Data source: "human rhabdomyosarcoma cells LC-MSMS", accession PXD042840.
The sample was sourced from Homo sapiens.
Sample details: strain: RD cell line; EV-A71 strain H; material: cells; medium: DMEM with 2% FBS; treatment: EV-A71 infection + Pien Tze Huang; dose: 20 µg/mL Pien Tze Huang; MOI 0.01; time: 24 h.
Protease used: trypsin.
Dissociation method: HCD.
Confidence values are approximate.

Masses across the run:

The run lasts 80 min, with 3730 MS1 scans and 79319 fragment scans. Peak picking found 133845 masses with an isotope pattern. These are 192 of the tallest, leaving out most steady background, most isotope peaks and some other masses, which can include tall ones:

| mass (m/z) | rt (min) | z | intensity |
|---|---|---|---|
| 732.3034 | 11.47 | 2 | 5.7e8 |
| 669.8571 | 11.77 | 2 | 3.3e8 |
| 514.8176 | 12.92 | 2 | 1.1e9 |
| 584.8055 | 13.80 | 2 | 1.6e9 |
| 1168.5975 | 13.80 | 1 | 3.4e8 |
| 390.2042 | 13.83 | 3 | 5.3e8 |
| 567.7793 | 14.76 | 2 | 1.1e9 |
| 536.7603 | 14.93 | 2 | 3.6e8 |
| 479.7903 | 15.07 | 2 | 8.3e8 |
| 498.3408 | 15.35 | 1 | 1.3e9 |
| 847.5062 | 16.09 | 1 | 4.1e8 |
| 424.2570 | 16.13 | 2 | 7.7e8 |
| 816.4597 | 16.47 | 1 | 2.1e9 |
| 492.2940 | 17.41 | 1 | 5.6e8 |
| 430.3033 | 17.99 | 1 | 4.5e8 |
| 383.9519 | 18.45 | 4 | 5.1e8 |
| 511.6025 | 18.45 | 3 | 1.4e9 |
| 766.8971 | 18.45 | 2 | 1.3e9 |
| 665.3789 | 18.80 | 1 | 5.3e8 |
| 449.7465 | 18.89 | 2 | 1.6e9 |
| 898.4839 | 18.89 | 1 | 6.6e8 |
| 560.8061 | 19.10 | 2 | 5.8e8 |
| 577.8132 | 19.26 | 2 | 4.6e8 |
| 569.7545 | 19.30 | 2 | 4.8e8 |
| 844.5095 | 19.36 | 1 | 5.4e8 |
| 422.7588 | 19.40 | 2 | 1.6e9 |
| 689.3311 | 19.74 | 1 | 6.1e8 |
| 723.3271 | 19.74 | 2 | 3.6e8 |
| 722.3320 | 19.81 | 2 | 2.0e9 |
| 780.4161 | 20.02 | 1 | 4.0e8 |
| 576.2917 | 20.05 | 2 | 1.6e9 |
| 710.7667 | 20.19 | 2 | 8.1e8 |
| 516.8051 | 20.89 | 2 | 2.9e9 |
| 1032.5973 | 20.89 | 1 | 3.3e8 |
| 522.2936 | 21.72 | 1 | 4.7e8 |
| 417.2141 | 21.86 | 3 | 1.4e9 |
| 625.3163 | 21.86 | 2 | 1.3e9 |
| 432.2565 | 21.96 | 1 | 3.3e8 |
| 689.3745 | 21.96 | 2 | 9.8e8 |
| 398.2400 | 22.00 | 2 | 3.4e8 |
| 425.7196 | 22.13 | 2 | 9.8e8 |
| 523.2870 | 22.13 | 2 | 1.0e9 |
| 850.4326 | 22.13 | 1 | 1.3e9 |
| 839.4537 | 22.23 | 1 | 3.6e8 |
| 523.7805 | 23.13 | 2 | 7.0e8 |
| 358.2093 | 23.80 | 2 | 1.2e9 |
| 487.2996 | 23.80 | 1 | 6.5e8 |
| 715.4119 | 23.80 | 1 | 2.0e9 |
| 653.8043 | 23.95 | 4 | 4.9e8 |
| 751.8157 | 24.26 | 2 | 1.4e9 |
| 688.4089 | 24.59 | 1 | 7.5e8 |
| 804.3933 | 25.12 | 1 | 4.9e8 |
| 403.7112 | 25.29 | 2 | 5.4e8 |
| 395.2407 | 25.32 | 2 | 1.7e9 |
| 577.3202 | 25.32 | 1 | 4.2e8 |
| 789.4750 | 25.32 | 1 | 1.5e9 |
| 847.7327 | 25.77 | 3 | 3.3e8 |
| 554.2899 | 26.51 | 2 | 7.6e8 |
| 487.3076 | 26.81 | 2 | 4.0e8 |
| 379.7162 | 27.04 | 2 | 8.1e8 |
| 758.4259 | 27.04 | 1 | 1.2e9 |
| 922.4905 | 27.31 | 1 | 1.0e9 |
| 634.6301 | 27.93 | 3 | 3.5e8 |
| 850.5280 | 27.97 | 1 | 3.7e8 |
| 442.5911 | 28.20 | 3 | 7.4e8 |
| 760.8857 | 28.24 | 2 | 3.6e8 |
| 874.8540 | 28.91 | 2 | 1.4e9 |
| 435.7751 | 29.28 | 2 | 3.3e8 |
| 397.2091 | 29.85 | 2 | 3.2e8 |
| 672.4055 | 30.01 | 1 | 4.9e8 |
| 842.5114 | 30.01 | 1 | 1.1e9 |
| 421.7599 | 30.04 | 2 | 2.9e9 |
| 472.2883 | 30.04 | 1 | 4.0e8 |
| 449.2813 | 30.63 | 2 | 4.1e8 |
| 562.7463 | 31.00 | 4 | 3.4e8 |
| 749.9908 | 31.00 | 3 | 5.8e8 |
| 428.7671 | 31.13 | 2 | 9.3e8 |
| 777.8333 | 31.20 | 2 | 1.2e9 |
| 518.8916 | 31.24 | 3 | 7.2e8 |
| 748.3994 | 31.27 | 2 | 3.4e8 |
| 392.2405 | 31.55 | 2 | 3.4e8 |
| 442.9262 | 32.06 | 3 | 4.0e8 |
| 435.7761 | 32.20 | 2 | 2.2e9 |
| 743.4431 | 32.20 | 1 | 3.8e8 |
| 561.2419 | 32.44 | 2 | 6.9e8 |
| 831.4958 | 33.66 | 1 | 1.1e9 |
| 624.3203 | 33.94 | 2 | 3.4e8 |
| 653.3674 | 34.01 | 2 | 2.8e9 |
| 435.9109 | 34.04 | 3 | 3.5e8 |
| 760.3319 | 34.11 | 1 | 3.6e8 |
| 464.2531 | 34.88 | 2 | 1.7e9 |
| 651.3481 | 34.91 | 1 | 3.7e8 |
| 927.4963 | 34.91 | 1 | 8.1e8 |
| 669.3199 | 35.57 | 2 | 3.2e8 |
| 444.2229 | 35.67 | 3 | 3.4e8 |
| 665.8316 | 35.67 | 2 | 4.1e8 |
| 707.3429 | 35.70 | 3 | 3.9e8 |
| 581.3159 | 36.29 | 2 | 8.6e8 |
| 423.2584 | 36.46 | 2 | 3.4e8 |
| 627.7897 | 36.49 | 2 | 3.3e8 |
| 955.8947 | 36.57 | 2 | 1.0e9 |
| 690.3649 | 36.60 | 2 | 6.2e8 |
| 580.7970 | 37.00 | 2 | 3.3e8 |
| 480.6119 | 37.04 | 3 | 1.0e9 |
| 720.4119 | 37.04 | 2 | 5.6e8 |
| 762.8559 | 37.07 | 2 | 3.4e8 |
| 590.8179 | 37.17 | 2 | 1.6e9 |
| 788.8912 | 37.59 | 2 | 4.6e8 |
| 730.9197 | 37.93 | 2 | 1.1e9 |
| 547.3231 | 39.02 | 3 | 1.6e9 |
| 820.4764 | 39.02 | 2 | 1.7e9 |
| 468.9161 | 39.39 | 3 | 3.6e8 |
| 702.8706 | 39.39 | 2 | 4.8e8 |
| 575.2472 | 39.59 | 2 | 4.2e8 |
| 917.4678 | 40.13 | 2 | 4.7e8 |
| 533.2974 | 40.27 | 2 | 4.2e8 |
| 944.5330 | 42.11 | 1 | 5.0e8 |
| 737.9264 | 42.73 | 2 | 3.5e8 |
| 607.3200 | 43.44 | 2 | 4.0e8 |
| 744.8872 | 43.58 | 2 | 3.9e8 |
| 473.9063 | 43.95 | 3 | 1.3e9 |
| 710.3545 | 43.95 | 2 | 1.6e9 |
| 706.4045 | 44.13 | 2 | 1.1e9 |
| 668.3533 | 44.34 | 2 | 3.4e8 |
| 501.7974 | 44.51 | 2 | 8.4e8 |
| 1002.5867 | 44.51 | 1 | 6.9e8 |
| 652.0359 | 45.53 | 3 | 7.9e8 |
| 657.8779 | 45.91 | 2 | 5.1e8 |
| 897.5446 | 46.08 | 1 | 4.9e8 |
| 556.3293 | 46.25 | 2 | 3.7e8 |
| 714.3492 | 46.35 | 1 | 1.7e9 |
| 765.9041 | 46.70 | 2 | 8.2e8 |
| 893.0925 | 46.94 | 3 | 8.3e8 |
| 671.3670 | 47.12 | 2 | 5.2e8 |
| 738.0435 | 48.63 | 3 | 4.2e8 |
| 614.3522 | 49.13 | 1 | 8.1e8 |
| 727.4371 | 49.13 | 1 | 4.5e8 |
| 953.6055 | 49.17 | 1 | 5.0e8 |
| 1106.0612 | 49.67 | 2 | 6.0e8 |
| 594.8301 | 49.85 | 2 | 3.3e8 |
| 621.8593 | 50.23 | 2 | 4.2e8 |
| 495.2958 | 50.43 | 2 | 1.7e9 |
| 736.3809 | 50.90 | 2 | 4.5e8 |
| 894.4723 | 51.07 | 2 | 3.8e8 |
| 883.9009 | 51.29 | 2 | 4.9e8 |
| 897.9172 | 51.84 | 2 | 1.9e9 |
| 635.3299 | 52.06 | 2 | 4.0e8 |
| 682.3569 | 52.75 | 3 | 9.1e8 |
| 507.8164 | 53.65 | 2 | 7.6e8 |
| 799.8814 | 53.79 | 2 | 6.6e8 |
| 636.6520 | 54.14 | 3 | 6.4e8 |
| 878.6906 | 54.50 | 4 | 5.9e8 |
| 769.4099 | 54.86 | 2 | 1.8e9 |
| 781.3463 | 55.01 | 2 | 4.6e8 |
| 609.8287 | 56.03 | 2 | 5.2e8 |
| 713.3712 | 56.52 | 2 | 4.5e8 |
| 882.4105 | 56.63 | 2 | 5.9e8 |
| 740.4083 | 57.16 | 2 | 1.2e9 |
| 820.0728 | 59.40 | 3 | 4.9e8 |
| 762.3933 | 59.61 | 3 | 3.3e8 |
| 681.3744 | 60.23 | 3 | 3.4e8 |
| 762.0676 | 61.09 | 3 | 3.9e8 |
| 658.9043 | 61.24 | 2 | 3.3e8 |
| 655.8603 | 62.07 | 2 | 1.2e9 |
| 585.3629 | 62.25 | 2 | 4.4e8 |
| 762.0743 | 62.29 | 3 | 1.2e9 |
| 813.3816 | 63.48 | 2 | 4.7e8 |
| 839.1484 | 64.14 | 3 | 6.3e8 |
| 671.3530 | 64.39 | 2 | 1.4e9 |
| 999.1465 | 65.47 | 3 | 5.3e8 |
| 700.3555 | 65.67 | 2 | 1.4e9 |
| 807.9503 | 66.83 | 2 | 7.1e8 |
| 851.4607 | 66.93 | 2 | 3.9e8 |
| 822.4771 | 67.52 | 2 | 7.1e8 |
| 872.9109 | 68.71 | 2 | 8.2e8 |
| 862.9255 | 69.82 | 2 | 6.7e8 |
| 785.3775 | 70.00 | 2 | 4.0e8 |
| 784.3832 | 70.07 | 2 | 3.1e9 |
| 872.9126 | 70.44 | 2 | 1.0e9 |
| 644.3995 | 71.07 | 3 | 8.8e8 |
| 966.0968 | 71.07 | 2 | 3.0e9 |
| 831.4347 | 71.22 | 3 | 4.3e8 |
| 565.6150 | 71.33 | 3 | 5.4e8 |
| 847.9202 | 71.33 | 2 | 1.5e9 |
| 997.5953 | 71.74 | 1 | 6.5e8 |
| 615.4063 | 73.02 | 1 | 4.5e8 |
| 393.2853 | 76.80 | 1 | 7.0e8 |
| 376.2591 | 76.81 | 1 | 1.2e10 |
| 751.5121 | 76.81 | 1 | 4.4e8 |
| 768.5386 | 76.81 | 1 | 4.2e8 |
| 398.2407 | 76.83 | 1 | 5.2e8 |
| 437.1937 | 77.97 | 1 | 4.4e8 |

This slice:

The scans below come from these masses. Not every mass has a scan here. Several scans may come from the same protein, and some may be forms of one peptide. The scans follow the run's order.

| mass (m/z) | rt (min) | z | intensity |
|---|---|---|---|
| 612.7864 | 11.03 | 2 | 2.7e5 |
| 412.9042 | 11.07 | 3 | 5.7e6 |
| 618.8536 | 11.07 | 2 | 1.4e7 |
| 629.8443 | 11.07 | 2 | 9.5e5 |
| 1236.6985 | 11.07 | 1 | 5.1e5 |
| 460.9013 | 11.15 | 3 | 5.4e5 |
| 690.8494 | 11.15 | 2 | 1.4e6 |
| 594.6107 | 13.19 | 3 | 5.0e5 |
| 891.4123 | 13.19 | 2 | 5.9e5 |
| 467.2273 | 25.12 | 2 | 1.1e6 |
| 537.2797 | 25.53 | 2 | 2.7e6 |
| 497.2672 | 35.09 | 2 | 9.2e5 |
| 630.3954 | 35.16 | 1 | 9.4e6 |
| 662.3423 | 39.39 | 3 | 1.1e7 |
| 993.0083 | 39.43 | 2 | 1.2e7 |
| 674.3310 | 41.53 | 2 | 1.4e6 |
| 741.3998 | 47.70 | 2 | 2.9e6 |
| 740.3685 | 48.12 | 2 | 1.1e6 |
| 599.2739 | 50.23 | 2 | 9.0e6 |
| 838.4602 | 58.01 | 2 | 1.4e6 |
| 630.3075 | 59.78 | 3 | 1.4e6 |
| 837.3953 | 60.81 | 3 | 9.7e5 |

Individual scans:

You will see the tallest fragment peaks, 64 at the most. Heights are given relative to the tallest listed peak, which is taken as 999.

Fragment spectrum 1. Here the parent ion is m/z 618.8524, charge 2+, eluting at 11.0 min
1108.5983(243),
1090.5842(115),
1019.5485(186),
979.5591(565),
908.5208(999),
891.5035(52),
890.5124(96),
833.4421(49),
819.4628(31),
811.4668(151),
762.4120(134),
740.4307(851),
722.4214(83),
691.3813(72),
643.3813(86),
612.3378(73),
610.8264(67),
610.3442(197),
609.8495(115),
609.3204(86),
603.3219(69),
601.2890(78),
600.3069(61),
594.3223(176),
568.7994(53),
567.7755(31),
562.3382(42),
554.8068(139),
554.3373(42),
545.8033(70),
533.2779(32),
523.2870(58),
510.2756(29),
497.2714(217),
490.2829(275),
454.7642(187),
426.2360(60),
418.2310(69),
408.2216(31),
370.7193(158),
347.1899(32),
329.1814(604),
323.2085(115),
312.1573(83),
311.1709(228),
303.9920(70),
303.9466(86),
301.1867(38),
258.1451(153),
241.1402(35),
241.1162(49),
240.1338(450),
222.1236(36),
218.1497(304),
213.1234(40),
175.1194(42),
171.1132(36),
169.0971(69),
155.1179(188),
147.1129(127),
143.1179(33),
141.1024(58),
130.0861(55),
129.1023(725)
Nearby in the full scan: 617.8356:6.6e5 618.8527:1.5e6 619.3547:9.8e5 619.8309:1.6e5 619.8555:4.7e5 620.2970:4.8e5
Match: KEAPAPPKAEAK
How sure: confident
Source protein: Large ribosomal subunit protein uL23 (RPL23A, P62750)
Labelled peaks:
129.10	y1-18
130.09	y1-17
141.10	AP-28 internal
147.11	y1
169.10	AP internal
218.15	y2
240.13	b2-18
241.12	b2-17
258.15	b2
301.19	a3
311.17	b3-18
312.16	b3-17
323.21	PPK internal
329.18	b3
347.19	y3
370.72	y7^2+
408.22	b4-18
418.23	y4
426.24	b4
454.76	y9^2+
490.28	y10^2+
497.27	b5
510.28	b10^2+
523.29	PPKAE internal
545.80	b11^2+
554.81	y11^2+
562.34	PAPPKA internal
594.32	b6
609.85	prec-18^2+
610.34	prec-17^2+
643.38	y6
691.38	b7
722.42	y7-18
740.43	y7
811.47	y8
819.46	b8
890.51	b9
891.50	y9-17
908.52	y9
979.56	y10
1019.55	b10
1090.58	b11
1108.60	y11

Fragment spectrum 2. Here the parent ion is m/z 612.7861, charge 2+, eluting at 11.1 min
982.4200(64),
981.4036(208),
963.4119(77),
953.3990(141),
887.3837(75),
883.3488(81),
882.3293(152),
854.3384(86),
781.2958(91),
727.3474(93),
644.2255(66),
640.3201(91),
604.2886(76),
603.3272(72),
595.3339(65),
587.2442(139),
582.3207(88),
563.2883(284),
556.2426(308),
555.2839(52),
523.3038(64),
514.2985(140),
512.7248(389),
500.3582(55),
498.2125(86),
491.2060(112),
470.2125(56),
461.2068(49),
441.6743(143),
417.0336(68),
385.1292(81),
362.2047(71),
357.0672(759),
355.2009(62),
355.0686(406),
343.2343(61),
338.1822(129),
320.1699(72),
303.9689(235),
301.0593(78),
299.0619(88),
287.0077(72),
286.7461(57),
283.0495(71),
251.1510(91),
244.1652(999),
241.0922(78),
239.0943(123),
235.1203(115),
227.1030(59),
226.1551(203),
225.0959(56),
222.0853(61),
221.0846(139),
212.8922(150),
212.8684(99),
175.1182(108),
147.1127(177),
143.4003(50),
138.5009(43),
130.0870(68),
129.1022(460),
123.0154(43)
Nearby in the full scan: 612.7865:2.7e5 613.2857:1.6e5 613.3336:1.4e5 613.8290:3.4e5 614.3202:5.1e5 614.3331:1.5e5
Match: LSHC(cam)SHC(cam)VPK
How sure: confident
Source protein: DDB1- and CUL4-associated factor 16 (DCAF16, Q9NXF7)
Labelled peaks:
129.10	y1-18
130.09	y1-17
147.11	y1
226.16	y2-18
244.17	y2
320.17	b3-18
338.18	b3
343.23	y3
385.13	SHC(cam) internal
441.67	b7^2+
491.21	b8^2+
498.21	b4
512.72	y8^2+
556.24	y9^2+
640.32	y5
727.35	y6
854.34	a7
882.33	b7
887.38	y7
981.40	b8

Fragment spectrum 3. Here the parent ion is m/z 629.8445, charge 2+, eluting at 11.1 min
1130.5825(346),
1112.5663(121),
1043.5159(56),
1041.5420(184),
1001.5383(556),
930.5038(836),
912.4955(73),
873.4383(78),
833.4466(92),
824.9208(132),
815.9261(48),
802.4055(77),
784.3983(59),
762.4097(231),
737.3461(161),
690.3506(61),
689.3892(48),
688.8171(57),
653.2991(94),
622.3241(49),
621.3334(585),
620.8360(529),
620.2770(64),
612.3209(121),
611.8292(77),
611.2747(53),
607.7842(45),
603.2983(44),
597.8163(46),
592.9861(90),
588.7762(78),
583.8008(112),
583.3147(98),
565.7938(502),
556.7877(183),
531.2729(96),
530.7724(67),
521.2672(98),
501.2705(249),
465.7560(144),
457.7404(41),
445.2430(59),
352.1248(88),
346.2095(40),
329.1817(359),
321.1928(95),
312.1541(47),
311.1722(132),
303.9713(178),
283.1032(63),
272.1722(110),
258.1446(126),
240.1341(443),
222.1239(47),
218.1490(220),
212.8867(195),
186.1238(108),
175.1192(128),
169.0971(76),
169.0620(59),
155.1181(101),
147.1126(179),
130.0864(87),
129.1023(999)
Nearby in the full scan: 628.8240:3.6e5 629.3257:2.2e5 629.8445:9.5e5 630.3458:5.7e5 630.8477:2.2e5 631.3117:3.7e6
Against scan 1, this peptide measures about 21.98 Da heavier. Shared peaks include scan 1's b2, b3, y1 and y2. Shifted by that mass, divided by the ion's charge: scan 1's b10 to 1041.54, b10^2+ to 521.27, b11 to 1112.57, b11^2+ to 556.79, y7 to 762.41.
Match: KEAPAPPKAEAK with a sodium ion in place of a proton (+21.982 Da) (unlocalised)
How sure: probable
Source protein: Large ribosomal subunit protein uL23 (RPL23A, P62750)
Labelled peaks:
129.10	y1-18
130.09	y1-17
147.11	y1
169.10	AP internal
218.15	y2
240.13	b2-18
258.14	b2
311.17	b3-18
312.15	b3-17
329.18	b3
465.76	y9^2+
501.27	y10^2+
521.27	b10^2+
556.79	b11^2+
565.79	y11^2+
620.84	prec-18^2+
621.33	prec-17^2+
762.41	y7
833.45	y8
912.50	y9-18
930.50	y9
1001.54	y10
1041.54	b10
1112.57	b11
1130.58	y11

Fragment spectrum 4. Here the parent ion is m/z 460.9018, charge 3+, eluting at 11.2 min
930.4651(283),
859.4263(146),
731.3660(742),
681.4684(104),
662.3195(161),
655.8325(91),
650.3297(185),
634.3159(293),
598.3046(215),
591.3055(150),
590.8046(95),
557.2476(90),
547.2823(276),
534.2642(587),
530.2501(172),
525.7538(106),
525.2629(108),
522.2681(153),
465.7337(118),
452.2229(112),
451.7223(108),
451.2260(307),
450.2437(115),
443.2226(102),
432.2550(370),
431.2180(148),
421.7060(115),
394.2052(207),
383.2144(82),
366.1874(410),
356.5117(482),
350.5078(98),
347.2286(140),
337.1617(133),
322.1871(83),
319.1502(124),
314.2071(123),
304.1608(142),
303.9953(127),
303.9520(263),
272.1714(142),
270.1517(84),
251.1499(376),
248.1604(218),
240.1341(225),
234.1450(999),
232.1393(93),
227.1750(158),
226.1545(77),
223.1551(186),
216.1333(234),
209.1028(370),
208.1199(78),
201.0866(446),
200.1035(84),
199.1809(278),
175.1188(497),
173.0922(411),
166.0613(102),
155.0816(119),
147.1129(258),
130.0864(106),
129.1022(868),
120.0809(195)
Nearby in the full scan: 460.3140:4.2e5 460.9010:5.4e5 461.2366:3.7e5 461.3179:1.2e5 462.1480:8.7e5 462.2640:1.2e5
Match: AEIHAQPSDKER
How sure: confident
Source protein: Isoform Alpha-6X1A of Integrin alpha-6 (ITGA6, P23229-2) (or a close relative)
Labelled peaks:
173.09	a2
175.12	y1
200.10	AQ internal
201.09	b2
208.12	y3-17^2+
209.10	HA internal
223.16	IH-28 internal
251.15	IH internal
304.16	y2
322.19	IHA internal
337.16	HAQ internal
356.51	y9^3+
366.19	y6^2+
394.21	y10^3+
421.71	y7-17^2+
432.26	y3
450.24	IHAQ internal
451.23	b4
465.73	y8^2+
522.27	b5
525.26	y9-18^2+
525.75	y9-17^2+
530.25	y4-17
534.26	y9^2+
547.28	y4
590.80	y10^2+
634.32	y5
650.33	b6
731.37	y6
859.43	y7
930.47	y8

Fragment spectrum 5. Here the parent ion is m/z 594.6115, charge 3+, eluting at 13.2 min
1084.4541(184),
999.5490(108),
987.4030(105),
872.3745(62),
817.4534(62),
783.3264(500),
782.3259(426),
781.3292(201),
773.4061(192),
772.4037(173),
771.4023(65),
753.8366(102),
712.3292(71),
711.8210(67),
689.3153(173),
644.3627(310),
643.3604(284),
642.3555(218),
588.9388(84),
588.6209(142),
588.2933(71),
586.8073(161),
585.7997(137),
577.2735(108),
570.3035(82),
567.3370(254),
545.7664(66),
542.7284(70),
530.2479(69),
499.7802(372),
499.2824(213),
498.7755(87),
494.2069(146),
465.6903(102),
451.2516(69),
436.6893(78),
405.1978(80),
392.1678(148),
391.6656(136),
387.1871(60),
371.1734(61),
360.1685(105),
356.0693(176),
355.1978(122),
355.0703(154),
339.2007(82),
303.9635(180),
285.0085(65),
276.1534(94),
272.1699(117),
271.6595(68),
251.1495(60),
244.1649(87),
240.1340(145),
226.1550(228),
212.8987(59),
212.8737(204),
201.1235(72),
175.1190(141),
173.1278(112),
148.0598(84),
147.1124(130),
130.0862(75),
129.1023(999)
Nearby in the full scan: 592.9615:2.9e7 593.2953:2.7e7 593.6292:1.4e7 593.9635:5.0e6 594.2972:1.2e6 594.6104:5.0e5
Match: KAC(cam)PLQPDHTNDEKE
How sure: confident
Source protein: PCNA-associated factor (PCLAF, Q15004)
Labelled peaks:
148.06	y1
276.15	y2
339.20	PLQ internal
360.17	b3
371.17	C(cam)PL internal
387.19	y3-18
405.20	y3
436.69	y7^2+
494.21	y8^2+
542.73	y9^2+
570.30	b5
588.94	prec-17^3+
689.32	b12^2+
711.82	y12^2+
712.33	y12^2+ isotope
753.84	b13^2+
783.33	y13-17^2+
872.37	y7
987.40	y8
1084.45	y9

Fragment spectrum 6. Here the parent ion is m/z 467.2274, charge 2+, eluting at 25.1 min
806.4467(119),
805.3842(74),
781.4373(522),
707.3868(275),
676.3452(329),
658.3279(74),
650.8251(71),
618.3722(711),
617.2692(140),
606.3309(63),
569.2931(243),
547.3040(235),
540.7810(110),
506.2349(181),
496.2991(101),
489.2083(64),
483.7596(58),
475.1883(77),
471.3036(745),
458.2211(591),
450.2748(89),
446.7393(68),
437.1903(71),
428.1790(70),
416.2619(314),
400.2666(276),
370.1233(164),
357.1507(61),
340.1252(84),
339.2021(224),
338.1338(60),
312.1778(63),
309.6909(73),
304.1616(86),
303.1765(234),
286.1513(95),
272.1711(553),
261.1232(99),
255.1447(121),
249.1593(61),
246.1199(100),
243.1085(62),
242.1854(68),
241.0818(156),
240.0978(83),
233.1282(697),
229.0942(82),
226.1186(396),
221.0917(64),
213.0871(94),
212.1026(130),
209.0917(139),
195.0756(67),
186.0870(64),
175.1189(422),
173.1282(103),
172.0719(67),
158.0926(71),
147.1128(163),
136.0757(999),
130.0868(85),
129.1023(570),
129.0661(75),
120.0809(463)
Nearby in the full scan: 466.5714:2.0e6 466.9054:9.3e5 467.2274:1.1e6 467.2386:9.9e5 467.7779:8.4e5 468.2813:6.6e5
Match: QELDC(cam)LR
How sure: likely
Labelled peaks:
158.09	y1-17
175.12	y1
240.10	b2-18
241.08	b2-17
458.22	prec-18^2+
658.33	y5-18
676.35	y5
805.38	y6

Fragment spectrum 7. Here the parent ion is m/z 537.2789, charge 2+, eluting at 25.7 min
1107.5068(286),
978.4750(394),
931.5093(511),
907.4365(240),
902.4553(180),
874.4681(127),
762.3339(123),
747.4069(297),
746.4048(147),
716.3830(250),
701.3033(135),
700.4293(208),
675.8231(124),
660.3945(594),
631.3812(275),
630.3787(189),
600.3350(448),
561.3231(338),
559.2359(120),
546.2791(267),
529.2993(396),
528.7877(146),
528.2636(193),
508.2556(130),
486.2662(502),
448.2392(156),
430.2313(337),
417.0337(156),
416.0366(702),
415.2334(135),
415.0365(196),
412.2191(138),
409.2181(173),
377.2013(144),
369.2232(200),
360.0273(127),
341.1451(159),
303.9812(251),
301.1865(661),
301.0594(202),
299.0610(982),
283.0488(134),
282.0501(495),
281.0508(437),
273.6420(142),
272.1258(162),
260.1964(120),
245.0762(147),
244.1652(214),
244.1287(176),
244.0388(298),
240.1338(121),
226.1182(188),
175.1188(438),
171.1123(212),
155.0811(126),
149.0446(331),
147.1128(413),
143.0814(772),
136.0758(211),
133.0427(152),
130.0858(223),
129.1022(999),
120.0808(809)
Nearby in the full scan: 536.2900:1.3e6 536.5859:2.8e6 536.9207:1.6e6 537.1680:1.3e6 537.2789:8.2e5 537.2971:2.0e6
Match: EDLGLHAYR
How sure: probable
Source protein: Protein sprouty homolog 2 (SPRY2, O43597)
Labelled peaks:
136.08	imm(Y)
175.12	y1
245.08	b2
273.64	y4^2+
409.22	y3
415.23	y7^2+
528.26	b5
546.28	y4
716.38	y6

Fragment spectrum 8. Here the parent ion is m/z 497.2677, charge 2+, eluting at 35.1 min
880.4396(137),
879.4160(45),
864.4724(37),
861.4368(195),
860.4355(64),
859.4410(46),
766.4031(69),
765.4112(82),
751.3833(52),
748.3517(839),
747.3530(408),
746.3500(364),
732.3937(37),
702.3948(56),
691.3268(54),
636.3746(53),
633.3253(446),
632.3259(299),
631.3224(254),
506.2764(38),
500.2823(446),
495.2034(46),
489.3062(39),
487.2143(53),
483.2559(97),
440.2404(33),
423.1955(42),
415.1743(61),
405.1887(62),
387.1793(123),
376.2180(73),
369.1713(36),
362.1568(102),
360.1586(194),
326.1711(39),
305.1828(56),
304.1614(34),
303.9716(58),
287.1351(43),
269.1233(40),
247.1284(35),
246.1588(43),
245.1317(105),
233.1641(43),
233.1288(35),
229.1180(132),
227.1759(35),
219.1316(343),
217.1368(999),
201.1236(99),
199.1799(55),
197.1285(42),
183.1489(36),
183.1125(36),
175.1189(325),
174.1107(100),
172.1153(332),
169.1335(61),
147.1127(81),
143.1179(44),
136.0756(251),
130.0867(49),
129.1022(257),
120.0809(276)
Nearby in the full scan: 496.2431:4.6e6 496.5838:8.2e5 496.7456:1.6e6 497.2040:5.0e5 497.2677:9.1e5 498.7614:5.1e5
Match: IDEFLATGK
How sure: probable
Source protein: DNA polymerase beta (POLB, P06746)
Labelled peaks:
120.08	imm(F)
129.10	y1-18
130.09	y1-17
147.11	y1
201.12	a2
229.12	b2
305.18	y3
376.22	y4
487.21	b4-18
489.31	y5
636.37	y6
765.41	y7
880.44	y8
Likely also present: MIDMPVER (2+, m/z 495.74): y1 175.12, b2 245.13, y2 304.16, b3 360.16, y4 500.28, y5 631.32, y6 746.35

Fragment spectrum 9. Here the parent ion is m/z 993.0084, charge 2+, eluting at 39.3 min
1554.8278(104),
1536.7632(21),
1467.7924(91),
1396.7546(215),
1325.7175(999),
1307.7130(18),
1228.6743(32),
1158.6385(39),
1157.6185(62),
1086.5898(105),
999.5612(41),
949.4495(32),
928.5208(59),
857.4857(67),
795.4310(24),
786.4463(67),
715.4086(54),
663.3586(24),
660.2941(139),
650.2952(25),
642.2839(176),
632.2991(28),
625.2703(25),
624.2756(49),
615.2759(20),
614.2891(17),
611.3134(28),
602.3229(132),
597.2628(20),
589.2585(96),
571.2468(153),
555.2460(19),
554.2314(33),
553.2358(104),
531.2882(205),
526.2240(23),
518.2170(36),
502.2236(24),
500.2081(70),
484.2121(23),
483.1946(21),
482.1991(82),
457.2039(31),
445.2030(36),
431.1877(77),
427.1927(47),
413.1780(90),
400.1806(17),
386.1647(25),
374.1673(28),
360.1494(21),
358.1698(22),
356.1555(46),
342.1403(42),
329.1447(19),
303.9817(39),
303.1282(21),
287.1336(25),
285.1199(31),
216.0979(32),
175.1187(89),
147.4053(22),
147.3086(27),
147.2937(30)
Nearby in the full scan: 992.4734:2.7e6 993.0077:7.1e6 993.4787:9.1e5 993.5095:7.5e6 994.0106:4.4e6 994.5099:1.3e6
Match: SGASGASAAPAASAAAALAPSATR
How sure: confident
Source protein: Centromere protein V (CENPV, Q7Z7K6)
Labelled peaks:
175.12	y1
216.10	b3
285.12	b4-18
287.13	ASGA internal
303.13	b4
342.14	b5-18
360.15	b5
413.18	b6-18
431.19	b6
500.21	b7-18
518.22	b7
531.29	y5
571.25	b8-18
589.26	b8
602.32	y6
632.30	a9
642.28	b9-18
660.29	b9
663.36	y15^2+
715.41	y7
786.45	y8
857.49	y9
928.52	y10
999.56	y11
1086.59	y12
1157.62	y13
1228.67	y14
1307.71	y15-18
1325.72	y15
1396.75	y16
1467.79	y17
1554.83	y18

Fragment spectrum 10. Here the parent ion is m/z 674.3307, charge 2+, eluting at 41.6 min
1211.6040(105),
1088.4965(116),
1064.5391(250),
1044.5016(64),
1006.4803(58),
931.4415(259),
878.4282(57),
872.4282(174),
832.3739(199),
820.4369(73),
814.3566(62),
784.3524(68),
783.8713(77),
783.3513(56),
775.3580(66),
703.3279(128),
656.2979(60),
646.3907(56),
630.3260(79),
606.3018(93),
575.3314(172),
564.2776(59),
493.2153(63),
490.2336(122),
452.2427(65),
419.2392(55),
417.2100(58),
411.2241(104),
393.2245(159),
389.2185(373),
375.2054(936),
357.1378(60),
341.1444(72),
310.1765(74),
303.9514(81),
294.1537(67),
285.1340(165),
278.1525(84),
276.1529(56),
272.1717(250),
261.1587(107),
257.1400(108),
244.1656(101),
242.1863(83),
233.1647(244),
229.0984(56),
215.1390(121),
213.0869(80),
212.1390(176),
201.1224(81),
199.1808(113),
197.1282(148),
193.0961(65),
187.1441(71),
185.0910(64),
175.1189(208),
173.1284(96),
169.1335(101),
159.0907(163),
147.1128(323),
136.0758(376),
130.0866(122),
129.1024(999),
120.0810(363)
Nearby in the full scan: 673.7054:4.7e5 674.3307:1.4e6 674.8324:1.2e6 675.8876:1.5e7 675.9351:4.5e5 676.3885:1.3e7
Match: GYT(-h2o)LVEYETYK
How sure: probable
Source protein: RNA-binding protein 8A (RBM8A, Q9Y5S9)
Labelled peaks:
129.10	y1-18
130.09	y1-17
136.08	imm(Y)
147.11	y1
193.10	a2
310.18	y2
389.22	a4
411.22	y3
417.21	b4
703.33	y5
814.36	y6-18
832.37	y6
931.44	y7

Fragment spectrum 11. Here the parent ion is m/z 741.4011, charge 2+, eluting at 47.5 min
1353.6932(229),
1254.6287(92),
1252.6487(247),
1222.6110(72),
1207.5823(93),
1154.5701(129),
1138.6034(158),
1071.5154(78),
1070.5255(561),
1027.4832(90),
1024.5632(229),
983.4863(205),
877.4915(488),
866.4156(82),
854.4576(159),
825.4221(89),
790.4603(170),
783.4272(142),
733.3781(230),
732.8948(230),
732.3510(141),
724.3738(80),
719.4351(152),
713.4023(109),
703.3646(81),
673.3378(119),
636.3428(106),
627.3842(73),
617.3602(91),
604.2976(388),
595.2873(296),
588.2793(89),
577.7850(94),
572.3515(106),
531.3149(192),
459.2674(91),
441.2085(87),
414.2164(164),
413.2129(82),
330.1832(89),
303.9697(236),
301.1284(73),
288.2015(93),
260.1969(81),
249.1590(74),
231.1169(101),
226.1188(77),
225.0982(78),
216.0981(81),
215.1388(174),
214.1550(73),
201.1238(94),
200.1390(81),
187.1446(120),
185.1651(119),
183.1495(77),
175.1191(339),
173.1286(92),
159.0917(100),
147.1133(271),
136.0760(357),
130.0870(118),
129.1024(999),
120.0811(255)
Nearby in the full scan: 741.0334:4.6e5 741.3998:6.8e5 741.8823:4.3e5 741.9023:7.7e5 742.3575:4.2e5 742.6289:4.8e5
Match: KTNNFSAFLANVR
How sure: confident
Source protein: Kinetochore protein Spc25 (SPC25, Q9HBM1)
Labelled peaks:
120.08	imm(F)
175.12	y1
441.21	b4-17
459.27	y4
572.35	y5
588.28	b5-17
790.46	y7
877.49	y8
1024.56	y9
1138.60	y10
1252.65	y11
1353.69	y12

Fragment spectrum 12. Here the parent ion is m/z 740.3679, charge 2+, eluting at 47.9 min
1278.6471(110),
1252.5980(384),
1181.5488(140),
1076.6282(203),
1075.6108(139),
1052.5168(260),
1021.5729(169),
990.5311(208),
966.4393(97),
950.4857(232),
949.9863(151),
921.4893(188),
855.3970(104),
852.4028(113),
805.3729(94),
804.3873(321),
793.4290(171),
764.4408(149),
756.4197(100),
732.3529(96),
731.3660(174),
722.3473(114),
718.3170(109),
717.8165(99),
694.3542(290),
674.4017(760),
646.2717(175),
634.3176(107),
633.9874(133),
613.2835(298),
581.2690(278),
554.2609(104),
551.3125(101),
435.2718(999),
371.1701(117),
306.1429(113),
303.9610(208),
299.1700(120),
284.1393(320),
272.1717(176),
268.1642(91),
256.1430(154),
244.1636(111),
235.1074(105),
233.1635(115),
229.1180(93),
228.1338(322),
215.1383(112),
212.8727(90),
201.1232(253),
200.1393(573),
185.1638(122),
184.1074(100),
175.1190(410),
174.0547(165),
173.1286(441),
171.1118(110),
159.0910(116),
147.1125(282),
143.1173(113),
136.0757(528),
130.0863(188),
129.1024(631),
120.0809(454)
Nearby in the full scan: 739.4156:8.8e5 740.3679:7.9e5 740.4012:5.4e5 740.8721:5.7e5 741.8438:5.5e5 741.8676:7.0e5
Match: NIAEMQVLGGYER
How sure: confident
Source protein: Roundabout homolog 1 (ROBO1, Q9Y6N7)
Labelled peaks:
136.08	imm(Y)
175.12	y1
200.14	a2
228.13	b2
299.17	b3
581.27	y5
694.35	y6
731.37	prec-18^2+
793.43	y7
921.49	y8
1052.52	y9
1181.55	y10
1252.60	y11

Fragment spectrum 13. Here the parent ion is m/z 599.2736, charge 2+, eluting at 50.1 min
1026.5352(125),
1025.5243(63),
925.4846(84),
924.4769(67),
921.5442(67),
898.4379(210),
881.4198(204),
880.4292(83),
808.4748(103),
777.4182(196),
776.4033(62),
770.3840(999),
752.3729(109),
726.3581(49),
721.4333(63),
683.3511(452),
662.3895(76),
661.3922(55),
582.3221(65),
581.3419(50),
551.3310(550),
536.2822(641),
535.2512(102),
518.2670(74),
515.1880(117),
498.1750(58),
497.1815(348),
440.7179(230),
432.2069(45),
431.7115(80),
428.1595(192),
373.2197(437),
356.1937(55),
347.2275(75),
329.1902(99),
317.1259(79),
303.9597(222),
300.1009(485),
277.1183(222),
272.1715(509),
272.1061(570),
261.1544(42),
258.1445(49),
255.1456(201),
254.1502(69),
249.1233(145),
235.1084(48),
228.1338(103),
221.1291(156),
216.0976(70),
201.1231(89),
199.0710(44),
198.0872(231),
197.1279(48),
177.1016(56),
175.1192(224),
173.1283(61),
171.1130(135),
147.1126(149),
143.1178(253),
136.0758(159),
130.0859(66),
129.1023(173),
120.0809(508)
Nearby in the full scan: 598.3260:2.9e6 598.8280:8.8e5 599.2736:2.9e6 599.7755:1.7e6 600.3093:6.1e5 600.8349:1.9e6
Match: C(pyrocam)GVQSFYTPR
How sure: likely
Source protein: Centromere protein V (CENPV, Q7Z7K6), if the peptide is right
Labelled peaks:
120.08	imm(F)
136.08	imm(Y)
175.12	y1
198.09	QS-18 internal
216.10	QS internal
228.13	VQ internal
235.11	SF internal
255.15	y2-17
272.11	a3
272.17	y2
300.10	b3
356.19	y3-17
373.22	y3
428.16	b4
440.72	y7-18^2+
497.18	b5-18
515.19	b5
518.27	y4-18
536.28	y4
683.35	y5
752.37	y6-18
770.38	y6
880.43	y7-18
881.42	y7-17
898.44	y7

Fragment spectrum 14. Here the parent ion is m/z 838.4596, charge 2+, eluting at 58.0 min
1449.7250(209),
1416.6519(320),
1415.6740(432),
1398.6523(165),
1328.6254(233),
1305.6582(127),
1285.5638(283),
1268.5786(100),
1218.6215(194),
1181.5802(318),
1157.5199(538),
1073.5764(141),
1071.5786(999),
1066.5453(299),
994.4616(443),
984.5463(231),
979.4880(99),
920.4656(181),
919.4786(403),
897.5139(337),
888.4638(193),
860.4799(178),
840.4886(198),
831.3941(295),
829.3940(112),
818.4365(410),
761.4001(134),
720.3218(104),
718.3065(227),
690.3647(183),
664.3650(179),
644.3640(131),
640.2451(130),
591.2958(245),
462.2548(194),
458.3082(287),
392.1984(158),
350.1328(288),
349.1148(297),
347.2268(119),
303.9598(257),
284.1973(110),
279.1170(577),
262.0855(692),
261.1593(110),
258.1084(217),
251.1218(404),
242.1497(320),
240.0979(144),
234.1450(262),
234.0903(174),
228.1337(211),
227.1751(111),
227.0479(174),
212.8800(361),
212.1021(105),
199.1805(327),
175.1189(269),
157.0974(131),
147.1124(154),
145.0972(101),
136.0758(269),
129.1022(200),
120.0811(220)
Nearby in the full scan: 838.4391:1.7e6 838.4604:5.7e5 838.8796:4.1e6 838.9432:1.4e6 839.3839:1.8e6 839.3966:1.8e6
Match: LLGSSFSSGPVADGIIR
How sure: confident
Source protein: Protein sprouty homolog 2 (SPRY2, O43597)
Labelled peaks:
120.08	imm(F)
175.12	y1
199.18	a2
227.18	b2
284.20	b3
458.31	y4
644.36	y6
840.49	y8
897.51	y9
984.55	y10
1071.58	y11
1449.73	y15
Likely also present: MFLQYYLNEQGDR (2+, m/z 838.90): b2 279.12, b3 392.20, y6 718.31, y7 831.39, y8 994.46, y9 1157.52

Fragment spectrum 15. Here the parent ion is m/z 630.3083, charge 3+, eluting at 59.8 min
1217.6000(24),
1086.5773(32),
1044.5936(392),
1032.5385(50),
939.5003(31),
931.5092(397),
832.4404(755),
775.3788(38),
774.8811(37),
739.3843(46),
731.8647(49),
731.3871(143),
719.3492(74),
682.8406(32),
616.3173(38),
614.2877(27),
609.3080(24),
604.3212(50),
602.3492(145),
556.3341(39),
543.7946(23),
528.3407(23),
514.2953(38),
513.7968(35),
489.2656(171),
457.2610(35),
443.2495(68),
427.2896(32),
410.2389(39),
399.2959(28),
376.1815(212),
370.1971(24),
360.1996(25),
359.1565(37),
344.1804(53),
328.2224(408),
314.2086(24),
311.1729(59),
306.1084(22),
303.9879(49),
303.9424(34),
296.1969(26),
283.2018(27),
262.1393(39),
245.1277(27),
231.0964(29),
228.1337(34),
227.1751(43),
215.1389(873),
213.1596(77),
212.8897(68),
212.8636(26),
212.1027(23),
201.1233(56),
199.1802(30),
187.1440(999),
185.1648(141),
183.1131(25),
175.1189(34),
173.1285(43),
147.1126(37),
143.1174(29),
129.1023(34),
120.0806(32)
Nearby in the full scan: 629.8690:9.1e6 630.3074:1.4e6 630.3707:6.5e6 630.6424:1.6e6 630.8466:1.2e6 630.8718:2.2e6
Match: NPESPFMFSLHLNEAR
How sure: probable
Source protein: Kinetochore protein Spc25 (SPC25, Q9HBM1)
Labelled peaks:
120.08	imm(F)
175.12	y1
212.10	b2
245.13	y4^2+
370.20	y6^2+
543.79	y9^2+
609.31	y10^2+
682.84	y11^2+
739.38	y6
774.88	y13^2+
775.38	y13^2+ isotope
939.50	y8
1086.58	y9
1217.60	y10

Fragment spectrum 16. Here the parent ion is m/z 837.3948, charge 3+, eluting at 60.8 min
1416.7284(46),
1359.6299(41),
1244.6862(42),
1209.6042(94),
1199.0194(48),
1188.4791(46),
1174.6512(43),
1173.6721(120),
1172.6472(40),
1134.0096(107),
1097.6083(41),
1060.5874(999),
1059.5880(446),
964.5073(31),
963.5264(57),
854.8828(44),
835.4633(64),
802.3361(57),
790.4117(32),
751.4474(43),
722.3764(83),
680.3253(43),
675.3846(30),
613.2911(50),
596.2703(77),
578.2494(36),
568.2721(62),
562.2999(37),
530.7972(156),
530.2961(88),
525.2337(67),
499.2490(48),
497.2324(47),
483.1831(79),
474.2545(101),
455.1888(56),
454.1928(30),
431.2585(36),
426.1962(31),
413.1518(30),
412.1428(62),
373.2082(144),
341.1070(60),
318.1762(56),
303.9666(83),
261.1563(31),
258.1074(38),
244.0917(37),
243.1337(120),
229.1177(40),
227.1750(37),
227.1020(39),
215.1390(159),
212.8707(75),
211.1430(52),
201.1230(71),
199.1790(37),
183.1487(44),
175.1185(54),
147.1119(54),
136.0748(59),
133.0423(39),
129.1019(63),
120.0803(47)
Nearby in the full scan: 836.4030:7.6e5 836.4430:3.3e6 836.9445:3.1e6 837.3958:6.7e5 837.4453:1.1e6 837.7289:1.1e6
Match: DLC(cam)DGQLEGAEIGSTEITFTPEK
How sure: confident
Source protein: RNA 3'-terminal phosphate cyclase (RTCA, O00442)
Labelled peaks:
120.08	imm(F)
129.10	y1-18
133.04	imm(C(cam))
147.11	y1
201.12	a2
229.12	b2
373.21	y3
474.25	y4
568.27	y10-17^2+
722.38	y6
790.41	y15^2+
802.34	b7
835.46	y7
964.51	y8
1188.48	b11
1209.60	y11

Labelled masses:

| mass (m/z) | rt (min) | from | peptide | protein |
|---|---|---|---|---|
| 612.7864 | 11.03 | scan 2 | LSHC(cam)SHC(cam)VPK | DCAF16 |
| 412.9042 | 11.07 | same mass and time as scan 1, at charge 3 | KEAPAPPKAEAK | RPL23A |
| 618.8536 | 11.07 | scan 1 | KEAPAPPKAEAK | RPL23A |
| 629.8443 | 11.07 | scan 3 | KEAPAPPKAEAK and a sodium ion in place of a proton (+21.982 Da), position not fixed by the fragments | RPL23A |
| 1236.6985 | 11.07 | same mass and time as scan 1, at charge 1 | KEAPAPPKAEAK | RPL23A |
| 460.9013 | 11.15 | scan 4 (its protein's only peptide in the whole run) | AEIHAQPSDKER | ITGA6 (or a close relative) (rests on one peptide) |
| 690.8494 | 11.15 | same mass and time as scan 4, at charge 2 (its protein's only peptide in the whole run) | AEIHAQPSDKER | ITGA6 (or a close relative) (rests on one peptide) |
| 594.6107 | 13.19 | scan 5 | KAC(cam)PLQPDHTNDEKE | PCLAF |
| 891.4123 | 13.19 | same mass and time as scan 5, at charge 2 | KAC(cam)PLQPDHTNDEKE | PCLAF |
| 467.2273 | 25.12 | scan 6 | QELDC(cam)LR (uncertain) | - |
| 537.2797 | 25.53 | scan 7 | EDLGLHAYR | SPRY2 |
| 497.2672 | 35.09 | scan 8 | IDEFLATGK | POLB |
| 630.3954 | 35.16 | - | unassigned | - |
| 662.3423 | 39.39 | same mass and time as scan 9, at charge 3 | SGASGASAAPAASAAAALAPSATR | CENPV |
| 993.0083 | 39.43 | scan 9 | SGASGASAAPAASAAAALAPSATR | CENPV |
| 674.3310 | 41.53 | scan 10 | GYT(-h2o)LVEYETYK | RBM8A |
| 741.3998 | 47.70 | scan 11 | KTNNFSAFLANVR | SPC25 |
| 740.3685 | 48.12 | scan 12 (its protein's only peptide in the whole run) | NIAEMQVLGGYER | ROBO1 (rests on one peptide) |
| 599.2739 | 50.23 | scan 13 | C(pyrocam)GVQSFYTPR (uncertain) | CENPV, if the peptide is right |
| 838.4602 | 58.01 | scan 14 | LLGSSFSSGPVADGIIR | SPRY2 |
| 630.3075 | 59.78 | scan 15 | NPESPFMFSLHLNEAR | SPC25 |
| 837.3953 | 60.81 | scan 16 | DLC(cam)DGQLEGAEIGSTEITFTPEK | RTCA |

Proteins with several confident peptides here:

- Scans 7 and 14: 2 peptides of Protein sprouty homolog 2 (SPRY2, O43597). These scans cover residues 135-151 and 169-177 of its 315 residues.
- Scans 11 and 15: 2 peptides of Kinetochore protein Spc25 (SPC25, Q9HBM1). These scans cover residues 165-180 and 203-215 of its 224 residues.